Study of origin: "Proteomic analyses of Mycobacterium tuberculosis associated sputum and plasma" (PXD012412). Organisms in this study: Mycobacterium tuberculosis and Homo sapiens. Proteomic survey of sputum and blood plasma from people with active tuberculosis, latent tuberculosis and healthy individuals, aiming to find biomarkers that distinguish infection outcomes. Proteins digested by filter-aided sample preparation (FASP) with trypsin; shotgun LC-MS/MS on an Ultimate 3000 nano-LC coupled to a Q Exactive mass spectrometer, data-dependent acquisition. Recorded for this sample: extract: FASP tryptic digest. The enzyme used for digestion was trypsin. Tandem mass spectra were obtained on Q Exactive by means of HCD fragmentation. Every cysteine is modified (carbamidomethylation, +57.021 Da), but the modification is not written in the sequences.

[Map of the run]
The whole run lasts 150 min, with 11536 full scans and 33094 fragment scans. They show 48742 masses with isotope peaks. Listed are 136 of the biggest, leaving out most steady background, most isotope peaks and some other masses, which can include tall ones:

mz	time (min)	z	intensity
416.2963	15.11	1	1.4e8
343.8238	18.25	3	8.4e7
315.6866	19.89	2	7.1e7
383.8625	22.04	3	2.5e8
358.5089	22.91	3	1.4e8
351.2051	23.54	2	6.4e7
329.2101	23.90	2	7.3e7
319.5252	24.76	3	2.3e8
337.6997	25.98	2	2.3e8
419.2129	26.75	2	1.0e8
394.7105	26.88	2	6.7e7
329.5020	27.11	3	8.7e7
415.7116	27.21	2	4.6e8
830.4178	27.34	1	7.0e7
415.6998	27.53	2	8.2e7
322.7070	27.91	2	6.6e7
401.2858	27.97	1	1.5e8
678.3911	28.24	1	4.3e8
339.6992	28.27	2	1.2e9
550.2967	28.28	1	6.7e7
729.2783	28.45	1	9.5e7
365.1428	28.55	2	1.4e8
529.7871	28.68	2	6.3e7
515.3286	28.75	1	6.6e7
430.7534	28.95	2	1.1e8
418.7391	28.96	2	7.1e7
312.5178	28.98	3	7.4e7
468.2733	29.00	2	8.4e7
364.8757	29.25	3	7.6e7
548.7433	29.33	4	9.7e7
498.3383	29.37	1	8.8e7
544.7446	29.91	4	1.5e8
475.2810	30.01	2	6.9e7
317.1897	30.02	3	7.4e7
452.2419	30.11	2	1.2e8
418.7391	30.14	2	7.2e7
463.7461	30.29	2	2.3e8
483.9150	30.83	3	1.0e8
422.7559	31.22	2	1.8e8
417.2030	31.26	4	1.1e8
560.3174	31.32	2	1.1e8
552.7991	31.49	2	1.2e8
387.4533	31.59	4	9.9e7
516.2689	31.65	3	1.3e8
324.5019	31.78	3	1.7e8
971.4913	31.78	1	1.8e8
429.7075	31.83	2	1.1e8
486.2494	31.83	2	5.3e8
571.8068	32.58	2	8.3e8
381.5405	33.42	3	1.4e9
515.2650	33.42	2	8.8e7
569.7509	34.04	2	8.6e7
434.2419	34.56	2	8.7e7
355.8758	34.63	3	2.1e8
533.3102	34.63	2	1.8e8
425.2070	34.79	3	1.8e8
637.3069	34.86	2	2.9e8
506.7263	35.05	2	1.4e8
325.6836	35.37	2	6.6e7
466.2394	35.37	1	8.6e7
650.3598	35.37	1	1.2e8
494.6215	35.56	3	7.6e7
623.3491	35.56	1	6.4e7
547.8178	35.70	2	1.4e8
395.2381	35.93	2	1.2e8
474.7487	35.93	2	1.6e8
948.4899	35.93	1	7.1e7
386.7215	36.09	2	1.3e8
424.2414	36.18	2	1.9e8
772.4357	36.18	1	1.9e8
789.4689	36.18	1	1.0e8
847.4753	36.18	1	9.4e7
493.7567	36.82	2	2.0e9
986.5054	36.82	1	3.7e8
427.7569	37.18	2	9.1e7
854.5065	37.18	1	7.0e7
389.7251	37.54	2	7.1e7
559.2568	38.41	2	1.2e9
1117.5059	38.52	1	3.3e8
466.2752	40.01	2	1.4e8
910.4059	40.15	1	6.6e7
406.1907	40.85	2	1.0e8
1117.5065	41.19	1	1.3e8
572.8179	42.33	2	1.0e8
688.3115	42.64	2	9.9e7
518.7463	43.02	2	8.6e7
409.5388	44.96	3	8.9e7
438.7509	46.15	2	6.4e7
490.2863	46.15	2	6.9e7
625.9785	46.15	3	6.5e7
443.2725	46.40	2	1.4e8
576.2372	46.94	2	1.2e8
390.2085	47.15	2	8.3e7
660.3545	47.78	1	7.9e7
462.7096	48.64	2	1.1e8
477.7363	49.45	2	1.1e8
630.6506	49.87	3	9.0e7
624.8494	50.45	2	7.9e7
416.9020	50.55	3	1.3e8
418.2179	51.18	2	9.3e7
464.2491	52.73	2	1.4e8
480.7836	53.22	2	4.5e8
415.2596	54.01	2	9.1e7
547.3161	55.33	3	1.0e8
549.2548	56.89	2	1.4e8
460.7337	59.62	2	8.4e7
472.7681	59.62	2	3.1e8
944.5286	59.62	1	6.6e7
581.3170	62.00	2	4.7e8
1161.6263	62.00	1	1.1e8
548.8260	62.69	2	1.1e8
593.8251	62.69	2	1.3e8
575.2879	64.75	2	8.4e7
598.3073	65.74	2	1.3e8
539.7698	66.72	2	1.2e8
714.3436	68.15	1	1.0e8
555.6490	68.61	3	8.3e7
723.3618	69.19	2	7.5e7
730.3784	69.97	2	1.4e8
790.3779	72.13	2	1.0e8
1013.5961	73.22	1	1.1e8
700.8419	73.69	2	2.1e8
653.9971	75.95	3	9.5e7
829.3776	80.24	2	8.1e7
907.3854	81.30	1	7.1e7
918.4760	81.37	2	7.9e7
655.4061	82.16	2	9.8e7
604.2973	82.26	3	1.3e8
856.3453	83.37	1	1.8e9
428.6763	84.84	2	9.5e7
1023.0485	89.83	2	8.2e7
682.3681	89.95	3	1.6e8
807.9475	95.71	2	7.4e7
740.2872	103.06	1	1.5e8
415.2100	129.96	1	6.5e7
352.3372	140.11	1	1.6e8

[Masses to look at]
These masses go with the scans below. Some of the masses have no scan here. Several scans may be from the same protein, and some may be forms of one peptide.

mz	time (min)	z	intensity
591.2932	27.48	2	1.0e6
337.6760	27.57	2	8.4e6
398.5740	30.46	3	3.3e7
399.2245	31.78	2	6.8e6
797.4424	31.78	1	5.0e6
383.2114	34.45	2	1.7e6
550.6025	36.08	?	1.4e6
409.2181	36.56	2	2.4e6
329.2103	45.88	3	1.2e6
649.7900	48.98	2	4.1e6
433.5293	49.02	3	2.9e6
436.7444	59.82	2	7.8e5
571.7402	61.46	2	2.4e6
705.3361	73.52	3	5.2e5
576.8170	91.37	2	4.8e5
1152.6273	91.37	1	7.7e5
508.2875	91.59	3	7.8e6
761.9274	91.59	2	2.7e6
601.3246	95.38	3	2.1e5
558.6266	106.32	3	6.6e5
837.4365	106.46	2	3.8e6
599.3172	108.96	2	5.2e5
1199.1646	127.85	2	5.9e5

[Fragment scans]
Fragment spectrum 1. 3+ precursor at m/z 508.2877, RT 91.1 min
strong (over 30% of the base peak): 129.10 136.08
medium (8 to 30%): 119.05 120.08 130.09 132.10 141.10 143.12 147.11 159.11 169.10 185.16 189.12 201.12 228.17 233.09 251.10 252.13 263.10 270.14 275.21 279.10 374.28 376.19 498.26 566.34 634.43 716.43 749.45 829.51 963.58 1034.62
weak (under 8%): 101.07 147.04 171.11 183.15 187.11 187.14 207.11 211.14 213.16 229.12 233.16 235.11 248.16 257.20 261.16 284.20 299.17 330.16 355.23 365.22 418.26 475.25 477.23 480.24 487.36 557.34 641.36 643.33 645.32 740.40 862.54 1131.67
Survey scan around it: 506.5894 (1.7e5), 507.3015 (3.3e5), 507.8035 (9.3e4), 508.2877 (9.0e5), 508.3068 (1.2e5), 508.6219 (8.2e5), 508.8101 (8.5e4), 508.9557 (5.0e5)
Peak identities: 147.11 = y1 +K | 275.21 = y2 +K | 374.28 = y3 +V | 487.36 = y4 +I | 634.43 = y5 +F | 749.45 = y6 +D | 862.54 = y7 +I | 963.58 = y8 +T | 1034.62 = y9 +A | 1131.67 = y10 +P | 566.34 = y10^2 | 279.10 = b2 +YD | 129.10 = y1-18 | 130.09 = y1-17 | 257.20 = y2-18 | 557.34 = y10-18^2 | 251.10 = a2 | 141.10 = int PA-28 | 169.10 = int PA | 183.15 = int LP-28 | 185.16 = int IV-28 | 201.12 = int DL-28 | 211.14 = int LP | 213.16 = int IV | 228.17 = int VK | 229.12 = int DL | 233.16 = int FI-28 | 235.11 = int DF-28 | 252.13 = int PAT-18 | 261.16 = int FI | 263.10 = int DF | 270.14 = int PAT | 330.16 = int TID | 376.19 = int IDF | 475.25 = int DFIV | 477.23 = int TIDF | 498.26 = int PATID | 645.32 = int PATIDF | 120.08 = imm F | 136.08 = imm Y
Matches:
* YDLPATIDFIVKK: secure, 99%
Source protein: Gastric triacylglycerol lipase (LIPF, P07098)

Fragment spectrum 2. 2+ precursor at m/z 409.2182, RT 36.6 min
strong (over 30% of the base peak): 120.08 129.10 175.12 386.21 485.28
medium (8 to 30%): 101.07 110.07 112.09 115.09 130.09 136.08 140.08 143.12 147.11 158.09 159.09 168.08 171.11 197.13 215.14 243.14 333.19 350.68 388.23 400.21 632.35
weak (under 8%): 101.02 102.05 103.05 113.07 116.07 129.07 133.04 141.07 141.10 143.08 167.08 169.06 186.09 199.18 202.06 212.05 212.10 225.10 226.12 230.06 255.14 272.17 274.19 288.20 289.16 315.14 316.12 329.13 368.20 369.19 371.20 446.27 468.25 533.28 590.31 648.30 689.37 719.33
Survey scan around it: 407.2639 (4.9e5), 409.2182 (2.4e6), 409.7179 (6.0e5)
Peak identities: 274.19 = y2 +RV | 388.23 = y3 +N | 485.28 = y4 +P | 243.14 = y4^2 | 632.35 = y5 +F | 689.37 = y6 +G | 186.09 = b2 +QG | 350.68 = b6^2 | 371.20 = y3-17 | 468.25 = y4-17 | 168.08 = b2-18 | 169.06 = b2-17 | 315.14 = b3-18 | 316.12 = b3-17 | 101.07 = a1 | 158.09 = a2 | 400.21 = precursor-18^2 | 212.10 = int PN | 368.20 = int PNR | 112.09 = imm R-17 | 120.08 = imm F
Matches:
* QGFPNRV: secure, 99%
Source protein: Myosin-9 (MYH9, P35579)

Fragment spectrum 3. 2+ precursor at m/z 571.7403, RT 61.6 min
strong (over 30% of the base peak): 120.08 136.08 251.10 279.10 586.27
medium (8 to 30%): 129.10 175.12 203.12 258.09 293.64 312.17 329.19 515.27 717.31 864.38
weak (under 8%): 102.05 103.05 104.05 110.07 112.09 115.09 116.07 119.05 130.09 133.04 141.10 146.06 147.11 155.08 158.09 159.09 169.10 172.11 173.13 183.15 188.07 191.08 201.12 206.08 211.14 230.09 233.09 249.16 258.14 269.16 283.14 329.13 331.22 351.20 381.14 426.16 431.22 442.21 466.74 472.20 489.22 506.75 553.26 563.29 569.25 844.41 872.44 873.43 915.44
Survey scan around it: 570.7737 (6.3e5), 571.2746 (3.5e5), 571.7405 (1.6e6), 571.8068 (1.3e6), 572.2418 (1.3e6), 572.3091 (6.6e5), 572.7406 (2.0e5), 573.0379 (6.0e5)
Peak identities: 175.12 = y1 +R | 329.19 = y3 +PG | 489.22 = y4 +C | 586.27 = y5 +P | 293.64 = y5^2 | 717.31 = y6 +M | 864.38 = y7 +F | 279.10 = b2 +DY | 426.16 = b3 +F | 158.09 = y1-17 | 312.17 = y3-17 | 472.20 = y4-17 | 569.25 = y5-17 | 251.10 = a2 | 155.08 = int PG | 230.09 = int PC-28 | 258.09 = int PC | 104.05 = imm M | 112.09 = imm R-17 | 120.08 = imm F | 133.04 = imm C(cam) | 136.08 = imm Y
Matches:
* DYFMPCPGR: secure, 99%
Source protein: Hemopexin (HPX, P02790)

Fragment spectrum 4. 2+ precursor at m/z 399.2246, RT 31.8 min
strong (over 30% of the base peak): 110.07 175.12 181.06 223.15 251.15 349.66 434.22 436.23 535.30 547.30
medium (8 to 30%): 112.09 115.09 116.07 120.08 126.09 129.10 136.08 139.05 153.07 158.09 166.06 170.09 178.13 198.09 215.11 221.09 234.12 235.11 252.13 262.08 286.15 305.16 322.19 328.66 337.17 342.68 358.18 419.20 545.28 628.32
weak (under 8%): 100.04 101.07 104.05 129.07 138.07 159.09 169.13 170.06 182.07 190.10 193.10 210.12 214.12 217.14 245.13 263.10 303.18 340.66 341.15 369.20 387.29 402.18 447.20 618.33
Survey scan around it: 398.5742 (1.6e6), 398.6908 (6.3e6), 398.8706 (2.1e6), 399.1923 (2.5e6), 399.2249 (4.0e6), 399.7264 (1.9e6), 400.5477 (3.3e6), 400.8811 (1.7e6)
Peak identities: 175.12 = y1 +R | 303.18 = y3 +AG | 434.22 = y4 +M | 547.30 = y5 +I | 342.68 = y6^2 +H | 251.15 = b2 +LH | 158.09 = y1-17 | 215.11 = y2-17 | 286.15 = y3-17 | 223.15 = a2 | 104.05 = imm M | 110.07 = imm H | 112.09 = imm R-17
Matches:
* LHIMAGR: secure, 99%
Source protein: Hemopexin (HPX, P02790) (or a close relative)

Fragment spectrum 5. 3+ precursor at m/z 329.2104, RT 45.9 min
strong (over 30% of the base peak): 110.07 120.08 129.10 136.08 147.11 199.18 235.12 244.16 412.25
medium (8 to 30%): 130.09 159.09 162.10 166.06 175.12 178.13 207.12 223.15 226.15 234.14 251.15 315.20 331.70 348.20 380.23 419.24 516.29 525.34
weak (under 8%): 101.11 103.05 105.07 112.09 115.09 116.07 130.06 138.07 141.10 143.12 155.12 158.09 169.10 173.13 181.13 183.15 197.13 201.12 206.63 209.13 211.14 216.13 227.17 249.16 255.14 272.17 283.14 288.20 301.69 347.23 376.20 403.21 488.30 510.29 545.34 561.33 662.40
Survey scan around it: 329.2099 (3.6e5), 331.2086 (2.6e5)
Peak identities: 147.11 = y1 +K | 244.16 = y2 +P | 315.20 = y3 +A | 412.25 = y4 +P | 206.63 = y4^2 | 525.34 = y5 +L | 662.40 = y6 +H | 331.70 = y6^2 | 380.23 = y7^2 +P | 227.17 = b2 +II | 129.10 = y1-18 | 130.09 = y1-17 | 226.15 = y2-18 | 199.18 = a2 | 348.20 = int IPH | 419.24 = int HLPA | 516.29 = int PHLPA | 101.11 = imm K | 110.07 = imm H
Matches:
* IIPHLPAPK: secure, 99%
Source protein: Putative neutrophil cytosol factor 1B (NCF1B, A6NI72) (or a close relative)

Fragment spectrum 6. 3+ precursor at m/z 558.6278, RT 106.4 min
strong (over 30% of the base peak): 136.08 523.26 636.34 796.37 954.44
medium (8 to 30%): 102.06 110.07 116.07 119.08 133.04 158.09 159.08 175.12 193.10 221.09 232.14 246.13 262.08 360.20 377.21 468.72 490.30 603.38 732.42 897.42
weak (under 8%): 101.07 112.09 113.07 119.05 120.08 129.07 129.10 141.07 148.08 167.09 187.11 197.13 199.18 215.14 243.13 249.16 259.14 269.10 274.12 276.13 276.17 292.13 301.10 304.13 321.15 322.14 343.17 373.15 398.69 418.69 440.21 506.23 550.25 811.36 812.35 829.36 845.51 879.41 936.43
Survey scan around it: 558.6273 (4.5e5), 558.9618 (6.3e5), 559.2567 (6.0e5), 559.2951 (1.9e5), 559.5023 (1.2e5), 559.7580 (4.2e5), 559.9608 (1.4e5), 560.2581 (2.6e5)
Peak identities: 175.12 = y1 +R | 276.17 = y2 +T | 377.21 = y3 +T | 490.30 = y4 +L | 603.38 = y5 +I | 732.42 = y6 +E | 845.51 = y7 +I | 129.07 = b2 +GA | 829.36 = b9 | 259.14 = y2-17 | 811.36 = b9-18 | 812.35 = b9-17 | 101.07 = a2 | 158.09 = a3 | 102.06 = imm E | 112.09 = imm R-17
Matches:
* GAGTNEDALIEILTTR: secure, 99%
Source protein: Annexin A3 (ANXA3, P12429)
Probably co-isolated: YGTCIYQGR [z=2] - 221.09 = b2 | 232.14 = y2 | 322.14 = b3 | 360.20 = y3 | 523.26 = y4 | 636.34 = y5 | 796.37 = y6 | 897.42 = y7 | 954.44 = y8

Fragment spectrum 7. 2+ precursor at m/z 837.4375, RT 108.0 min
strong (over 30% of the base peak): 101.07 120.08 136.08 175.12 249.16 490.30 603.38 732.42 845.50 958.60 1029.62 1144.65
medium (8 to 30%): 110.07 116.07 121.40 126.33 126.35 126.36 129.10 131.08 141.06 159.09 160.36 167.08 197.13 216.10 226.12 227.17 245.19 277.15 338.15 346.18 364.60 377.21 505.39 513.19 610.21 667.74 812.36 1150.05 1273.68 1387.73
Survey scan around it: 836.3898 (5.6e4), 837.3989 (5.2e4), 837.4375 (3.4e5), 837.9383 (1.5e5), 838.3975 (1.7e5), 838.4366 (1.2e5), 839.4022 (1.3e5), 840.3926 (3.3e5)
Same neutral mass as scan 6, at another charge, but 2 min later. Shared peaks include that scan's y1, y3, y4, y5, y6 and y7.
Peak identities: 175.12 = y1 +R | 377.21 = y3 +TT | 490.30 = y4 +L | 603.38 = y5 +I | 732.42 = y6 +E | 845.50 = y7 +I | 958.60 = y8 +L | 1029.62 = y9 +A | 1144.65 = y10 +D | 1273.68 = y11 +E | 1387.73 = y12 +N | 513.19 = b6-17 | 101.07 = a2 | 216.10 = int TN | 227.17 = int LI
Matches:
* GAGTNEDALIEILTTR: secure, 99%
Source protein: Annexin A3 (ANXA3, P12429)

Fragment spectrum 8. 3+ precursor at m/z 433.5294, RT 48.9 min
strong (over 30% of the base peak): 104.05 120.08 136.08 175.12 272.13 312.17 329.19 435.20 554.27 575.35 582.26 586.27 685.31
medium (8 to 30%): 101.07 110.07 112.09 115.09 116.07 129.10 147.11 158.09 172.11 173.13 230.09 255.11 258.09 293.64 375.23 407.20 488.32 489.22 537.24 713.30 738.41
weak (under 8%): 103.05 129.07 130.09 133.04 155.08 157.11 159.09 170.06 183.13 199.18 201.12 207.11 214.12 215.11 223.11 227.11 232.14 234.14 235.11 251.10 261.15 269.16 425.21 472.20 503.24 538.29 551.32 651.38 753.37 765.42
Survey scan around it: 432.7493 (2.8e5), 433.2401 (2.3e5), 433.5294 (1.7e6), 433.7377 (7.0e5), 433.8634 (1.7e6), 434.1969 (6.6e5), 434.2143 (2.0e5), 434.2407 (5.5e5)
Compared with scan 3, the neutral mass is about 156.10 Da heavier. The peaks in common include scan 3's y1, y3, y4, y5 and y5^2. Shifted by that mass: that scan's b2 to 435.20 (b3 here), b3 to 582.26 (b4 here).
Peak identities: 175.12 = y1 +R | 232.14 = y2 +G | 329.19 = y3 +P | 489.22 = y4 +C | 586.27 = y5 +P | 293.64 = y5^2 | 272.13 = b2 +RD | 435.20 = b3 +Y | 582.26 = b4 +F | 713.30 = b5 +M | 157.11 = y1-18 | 158.09 = y1-17 | 215.11 = y2-17 | 312.17 = y3-17 | 472.20 = y4-17 | 255.11 = b2-17 | 407.20 = a3 | 554.27 = a4 | 685.31 = a5 | 155.08 = int PG | 230.09 = int PC-28 | 258.09 = int PC | 104.05 = imm M | 112.09 = imm R-17 | 120.08 = imm F | 133.04 = imm C(cam) | 136.08 = imm Y
Matches:
* RDYFMPCPGR: secure, 99%
Source protein: Hemopexin (HPX, P02790)

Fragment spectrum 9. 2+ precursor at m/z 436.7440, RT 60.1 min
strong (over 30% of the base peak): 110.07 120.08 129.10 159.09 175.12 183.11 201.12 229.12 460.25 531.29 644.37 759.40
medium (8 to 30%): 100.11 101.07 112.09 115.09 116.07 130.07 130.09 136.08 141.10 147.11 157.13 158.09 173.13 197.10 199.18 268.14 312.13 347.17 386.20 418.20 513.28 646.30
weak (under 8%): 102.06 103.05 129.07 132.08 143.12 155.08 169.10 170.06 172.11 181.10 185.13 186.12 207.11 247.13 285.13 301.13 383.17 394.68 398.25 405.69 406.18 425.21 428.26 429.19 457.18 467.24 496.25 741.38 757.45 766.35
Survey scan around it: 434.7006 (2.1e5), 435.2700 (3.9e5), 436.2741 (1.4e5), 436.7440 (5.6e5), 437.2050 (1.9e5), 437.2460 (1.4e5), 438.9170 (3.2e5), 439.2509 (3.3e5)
Peak identities: 247.13 = y2 +DL | 460.25 = y4 +GR | 531.29 = y5 +A | 644.37 = y6 +L | 759.40 = y7 +D | 229.12 = b2 +LD | 741.38 = b7 | 386.20 = y3-17 | 513.28 = y5-18 | 201.12 = a2 | 398.25 = int LAGR | 112.09 = imm R-17
Matches:
* LDLAGRDL: secure, 99%
Source protein: Actin, cytoplasmic 2 (ACTG1, P63261) (or a close relative)

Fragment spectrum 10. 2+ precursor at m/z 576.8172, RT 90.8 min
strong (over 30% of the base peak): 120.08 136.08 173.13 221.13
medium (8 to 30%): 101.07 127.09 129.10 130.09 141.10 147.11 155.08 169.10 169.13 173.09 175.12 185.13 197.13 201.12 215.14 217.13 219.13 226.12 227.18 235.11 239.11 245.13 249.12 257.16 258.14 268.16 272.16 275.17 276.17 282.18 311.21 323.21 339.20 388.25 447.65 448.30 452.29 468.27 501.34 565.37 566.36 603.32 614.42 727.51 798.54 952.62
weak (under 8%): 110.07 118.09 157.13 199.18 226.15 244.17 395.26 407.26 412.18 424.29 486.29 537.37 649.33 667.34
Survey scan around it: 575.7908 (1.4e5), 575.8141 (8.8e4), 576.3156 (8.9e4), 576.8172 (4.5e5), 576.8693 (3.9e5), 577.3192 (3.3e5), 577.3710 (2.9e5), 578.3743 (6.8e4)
Peak identities: 118.09 = y1 +V | 219.13 = y2 +T | 486.29 = y5 +PVA | 249.12 = b2 +TF | 412.18 = b3 +Y | 667.34 = b6 +ALA | 201.12 = y2-18 | 272.16 = y3-18 | 468.27 = y5-18 | 649.33 = b6-18 | 221.13 = a2 | 268.16 = int APV | 282.18 = int LAP | 339.20 = int APVA | 120.08 = imm F | 136.08 = imm Y
Matches:
* TFYALAPVATV: secure, 99%
Source protein: Gastric triacylglycerol lipase (LIPF, P07098)

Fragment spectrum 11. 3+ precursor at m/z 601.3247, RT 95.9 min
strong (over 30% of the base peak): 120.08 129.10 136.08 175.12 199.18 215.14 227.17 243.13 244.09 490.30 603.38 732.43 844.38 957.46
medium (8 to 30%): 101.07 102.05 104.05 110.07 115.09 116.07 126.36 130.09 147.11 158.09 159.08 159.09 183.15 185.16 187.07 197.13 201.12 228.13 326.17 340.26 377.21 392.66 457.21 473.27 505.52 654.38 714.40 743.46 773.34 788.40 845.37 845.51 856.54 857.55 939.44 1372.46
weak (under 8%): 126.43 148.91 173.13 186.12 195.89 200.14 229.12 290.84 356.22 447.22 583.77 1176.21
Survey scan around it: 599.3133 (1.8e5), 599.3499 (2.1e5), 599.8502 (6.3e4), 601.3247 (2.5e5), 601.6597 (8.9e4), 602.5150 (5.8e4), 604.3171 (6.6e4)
Against scan 6, the neutral mass is about 128.09 Da heavier. The peaks in common include scan 6's y1, y3, y4, y5, y6 and y7. Moved by the same mass: that scan's b9 to 957.46 (b10 here).
Peak identities: 175.12 = y1 +R | 377.21 = y3 +TT | 490.30 = y4 +L | 603.38 = y5 +I | 732.43 = y6 +E | 845.51 = y7 +I | 186.12 = b2 +KG | 773.34 = b8 | 844.38 = b9 +A | 957.46 = b10 +L | 158.09 = y1-17 | 473.27 = y4-17 | 714.40 = y6-18 | 120.08 = b3-18^2 | 939.44 = b10-18 | 159.08 = int GT | 187.07 = int DA | 197.13 = int LT-18 | 199.18 = int LI-28 | 215.14 = int LT | 227.17 = int LI | 243.13 = int IE | 244.09 = int NE | 102.05 = imm E
Matches:
* KGAGTNEDALIEILTTR: secure, 99%
Source protein: Annexin A3 (ANXA3, P12429)

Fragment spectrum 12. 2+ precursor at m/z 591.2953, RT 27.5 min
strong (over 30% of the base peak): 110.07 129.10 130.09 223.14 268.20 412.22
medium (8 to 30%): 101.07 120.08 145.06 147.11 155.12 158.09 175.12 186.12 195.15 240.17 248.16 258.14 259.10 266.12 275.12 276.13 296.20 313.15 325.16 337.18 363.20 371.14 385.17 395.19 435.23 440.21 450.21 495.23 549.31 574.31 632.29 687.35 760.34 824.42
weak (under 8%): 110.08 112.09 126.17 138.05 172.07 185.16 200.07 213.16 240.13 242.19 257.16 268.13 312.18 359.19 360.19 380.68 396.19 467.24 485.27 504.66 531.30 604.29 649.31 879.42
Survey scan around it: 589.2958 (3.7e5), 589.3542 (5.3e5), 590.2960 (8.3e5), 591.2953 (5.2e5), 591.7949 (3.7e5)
Peak identities: 147.11 = y1 +K | 687.35 = y5 | 824.42 = y6 +H | 145.06 = b2 +SG | 259.10 = b3 +N | 495.23 = b5 +VH | 632.29 = b6 +H | 760.34 = b7 +Q | 380.68 = b7^2 | 129.10 = y1-18 | 130.09 = y1-17 | 257.16 = y2-18 | 258.14 = y2-17 | 467.24 = a5 | 604.29 = a6 | 101.07 = imm Q | 110.07 = imm H | 120.08 = imm F
Matches:
* SGNVHHQFQK: secure, 99%
Source protein: Serpin B3 (SERPINB3, P29508) (or a close relative)

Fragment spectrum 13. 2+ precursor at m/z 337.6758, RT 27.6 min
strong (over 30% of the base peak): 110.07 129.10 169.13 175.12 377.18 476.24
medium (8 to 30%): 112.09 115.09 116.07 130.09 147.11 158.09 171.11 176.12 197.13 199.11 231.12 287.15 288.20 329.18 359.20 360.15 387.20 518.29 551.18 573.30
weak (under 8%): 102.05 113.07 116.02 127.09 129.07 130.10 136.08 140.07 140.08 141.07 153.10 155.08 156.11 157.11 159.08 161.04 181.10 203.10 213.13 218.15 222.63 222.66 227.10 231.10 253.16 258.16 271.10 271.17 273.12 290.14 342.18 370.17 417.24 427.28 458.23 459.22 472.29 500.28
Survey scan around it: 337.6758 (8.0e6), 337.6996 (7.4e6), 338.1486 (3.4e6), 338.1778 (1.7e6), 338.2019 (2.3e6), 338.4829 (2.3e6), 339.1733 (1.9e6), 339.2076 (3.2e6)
Peak identities: 147.11 = y1 +K | 476.24 = y5 | 573.30 = y6 +P | 287.15 = y6^2 | 199.11 = b2 +TP | 129.10 = y1-18 | 130.09 = y1-17 | 458.23 = y5-18 | 459.22 = y5-17 | 181.10 = b2-18 | 171.11 = a2
Matches:
* TPGGSQK: favoured, 75%
Source protein: U2 snRNP-associated SURP motif-containing protein (U2SURP, O15042), if the peptide is right

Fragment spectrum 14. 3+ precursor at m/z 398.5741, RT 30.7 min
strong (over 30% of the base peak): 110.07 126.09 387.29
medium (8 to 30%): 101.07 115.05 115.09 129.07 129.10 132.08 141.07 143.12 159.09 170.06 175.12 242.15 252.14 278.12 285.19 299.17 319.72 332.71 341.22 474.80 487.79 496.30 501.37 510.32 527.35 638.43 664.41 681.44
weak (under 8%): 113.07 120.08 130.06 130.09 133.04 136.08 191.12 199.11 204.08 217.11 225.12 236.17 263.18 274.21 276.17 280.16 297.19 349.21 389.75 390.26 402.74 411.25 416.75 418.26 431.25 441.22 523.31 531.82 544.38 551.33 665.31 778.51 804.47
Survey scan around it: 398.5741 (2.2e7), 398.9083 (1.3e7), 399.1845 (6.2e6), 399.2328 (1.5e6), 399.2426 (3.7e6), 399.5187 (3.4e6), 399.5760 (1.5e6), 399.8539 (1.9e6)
Peak identities: -
Matches: no reliable match

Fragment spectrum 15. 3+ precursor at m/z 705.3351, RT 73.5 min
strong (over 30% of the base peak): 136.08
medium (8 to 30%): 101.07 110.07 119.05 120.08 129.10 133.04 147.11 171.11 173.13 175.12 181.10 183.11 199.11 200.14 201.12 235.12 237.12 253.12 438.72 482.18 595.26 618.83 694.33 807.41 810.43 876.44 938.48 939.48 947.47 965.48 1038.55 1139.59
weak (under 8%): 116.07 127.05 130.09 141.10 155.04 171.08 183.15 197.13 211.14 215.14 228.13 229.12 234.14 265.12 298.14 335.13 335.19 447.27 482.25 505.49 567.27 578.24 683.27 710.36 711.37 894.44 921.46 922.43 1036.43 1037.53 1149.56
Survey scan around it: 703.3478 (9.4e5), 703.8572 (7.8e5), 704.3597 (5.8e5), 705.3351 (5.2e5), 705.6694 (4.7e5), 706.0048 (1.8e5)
Peak identities: 253.12 = y2 +YA | 1036.43 = y10 | 482.18 = b4 | 595.26 = b5 +L | 298.14 = b5^2 | 694.33 = b6 +V | 807.41 = b7 +L | 894.44 = b8 +S | 965.48 = b9 +A | 876.44 = b8-18 | 438.72 = b8-18^2 | 947.47 = b9-18 | 922.43 = b18-18^2 | 133.04 = a1 | 567.27 = a5 | 173.13 = int LS-28 | 183.11 = int LS-18 | 197.13 = int LT-18 | 201.12 = int LS | 215.14 = int LT | 235.12 = int PH | 237.12 = int TY-28 | 265.12 = int TY | 110.07 = imm H | 136.08 = imm Y
Matches:
* CSPHLVLSALTSDNHGATYA: probable, 90%
Source protein: Hemopexin (HPX, P02790)

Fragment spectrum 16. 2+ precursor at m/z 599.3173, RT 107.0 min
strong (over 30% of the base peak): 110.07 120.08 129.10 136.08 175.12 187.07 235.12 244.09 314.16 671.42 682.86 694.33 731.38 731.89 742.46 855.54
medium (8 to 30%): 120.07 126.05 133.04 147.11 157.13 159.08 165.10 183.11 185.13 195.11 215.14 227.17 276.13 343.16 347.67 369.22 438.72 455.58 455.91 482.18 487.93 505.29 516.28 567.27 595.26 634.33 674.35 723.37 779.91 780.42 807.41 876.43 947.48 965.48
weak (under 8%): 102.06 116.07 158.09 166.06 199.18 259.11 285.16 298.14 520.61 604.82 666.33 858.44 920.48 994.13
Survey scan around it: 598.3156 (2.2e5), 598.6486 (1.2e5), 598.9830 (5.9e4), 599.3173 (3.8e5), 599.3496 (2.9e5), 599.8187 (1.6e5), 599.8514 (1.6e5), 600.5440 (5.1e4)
Relative to scan 15, this peptide measures about 916.36 Da lighter. Recurring here: scan 15's b4, b5, b5^2, b6, b7 and b9. Moved by the same mass: that scan's y10 to 120.07 (y1 here).
Peak identities: 120.07 = y1 +T | 482.18 = b4 | 595.26 = b5 +L | 298.14 = b5^2 | 694.33 = b6 +V | 347.67 = b6^2 | 807.41 = b7 +L | 965.48 = b9 +SA | 102.06 = y1-18 | 215.14 = y2-18 | 876.43 = b8-18 | 438.72 = b8-18^2 | 947.48 = b9-18 | 133.04 = a1 | 110.07 = imm H
Matches:
* CSPHLVLSALT: secure, 99%
Source protein: Hemopexin (HPX, P02790)

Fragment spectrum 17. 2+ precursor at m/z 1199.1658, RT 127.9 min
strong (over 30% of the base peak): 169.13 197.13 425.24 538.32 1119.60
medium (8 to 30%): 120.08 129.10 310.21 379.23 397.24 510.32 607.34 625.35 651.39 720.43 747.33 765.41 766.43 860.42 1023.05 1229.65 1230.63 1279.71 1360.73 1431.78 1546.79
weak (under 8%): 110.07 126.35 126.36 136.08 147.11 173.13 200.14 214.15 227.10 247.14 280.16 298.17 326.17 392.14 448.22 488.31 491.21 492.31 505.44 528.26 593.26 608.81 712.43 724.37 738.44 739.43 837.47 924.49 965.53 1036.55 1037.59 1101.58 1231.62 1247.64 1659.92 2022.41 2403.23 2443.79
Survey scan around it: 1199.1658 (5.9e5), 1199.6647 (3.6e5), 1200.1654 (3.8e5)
Peak identities: 147.11 = y1 +K | 488.31 = y4 +DLL | 765.41 = y6 +NY | 965.53 = y8 +SI | 1119.60 = y10 +PG | 1247.64 = y11 +Q | 1360.73 = y12 +I | 1431.78 = y13 +A | 1546.79 = y14 +D | 1659.92 = y15 +I | 298.17 = b3 +SLP | 397.24 = b4 +V | 510.32 = b5 +L | 625.35 = b6 +D | 738.44 = b7 +L | 1037.59 = b10 +IDA | 129.10 = y1-18 | 1101.58 = y10-18 | 1229.65 = y11-18 | 1230.63 = y11-17 | 280.16 = b3-18 | 379.23 = b4-18 | 492.31 = b5-18 | 607.34 = b6-18 | 720.43 = b7-18 | 173.13 = a2 | 169.13 = int PV-28 | 197.13 = int PV | 310.21 = int LPV | 425.24 = int PVLD | 538.32 = int PVLDL | 136.08 = imm Y
Matches:
* SLPVLDLIDAIQPGSINYDLLK: secure, 99%
Source protein: Plastin-2 (LCP1, P13796)

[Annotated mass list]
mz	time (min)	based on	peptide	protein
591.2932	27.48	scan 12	SGNVHHQFQK	SERPINB3 (or a close relative)
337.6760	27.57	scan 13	TPGGSQK (uncertain)	U2SURP, if the peptide is right
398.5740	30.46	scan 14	not assigned	-
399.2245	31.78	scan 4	LHIMAGR	HPX (or a close relative)
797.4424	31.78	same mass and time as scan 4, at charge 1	LHIMAGR	HPX (or a close relative)
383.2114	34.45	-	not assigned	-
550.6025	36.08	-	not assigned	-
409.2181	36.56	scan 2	QGFPNRV	MYH9
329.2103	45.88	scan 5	IIPHLPAPK	NCF1B (or a close relative)
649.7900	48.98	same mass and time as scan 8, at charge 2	RDYFMPCPGR	HPX
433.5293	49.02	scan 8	RDYFMPCPGR	HPX
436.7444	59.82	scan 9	LDLAGRDL	ACTG1 (or a close relative)
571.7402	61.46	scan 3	DYFMPCPGR	HPX
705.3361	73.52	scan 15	CSPHLVLSALTSDNHGATYA	HPX
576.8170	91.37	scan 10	TFYALAPVATV	LIPF
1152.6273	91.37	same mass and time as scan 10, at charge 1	TFYALAPVATV	LIPF
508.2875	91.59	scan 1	YDLPATIDFIVKK	LIPF
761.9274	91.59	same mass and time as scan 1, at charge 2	YDLPATIDFIVKK	LIPF
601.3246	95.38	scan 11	KGAGTNEDALIEILTTR	ANXA3
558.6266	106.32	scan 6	GAGTNEDALIEILTTR	ANXA3
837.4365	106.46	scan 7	GAGTNEDALIEILTTR	ANXA3
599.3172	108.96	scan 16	CSPHLVLSALT	HPX
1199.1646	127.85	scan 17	SLPVLDLIDAIQPGSINYDLLK	LCP1

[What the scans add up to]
- Scans 1 and 10: 2 peptides of Gastric triacylglycerol lipase (LIPF, P07098). These scans cover residues 148-160 and 194-204 of its 398 residues.
- Scans 3, 4, 8, 15 and 16: 5 peptides of Hemopexin (HPX, P02790). These scans cover residues 225-234, 257-276 and 372-378 of its 462 residues. 1 of the peptides could also come from a close relative.
- Scans 6, 7 and 11: 2 peptides of Annexin A3 (ANXA3, P12429). These scans cover residues 104-120 of its 323 residues.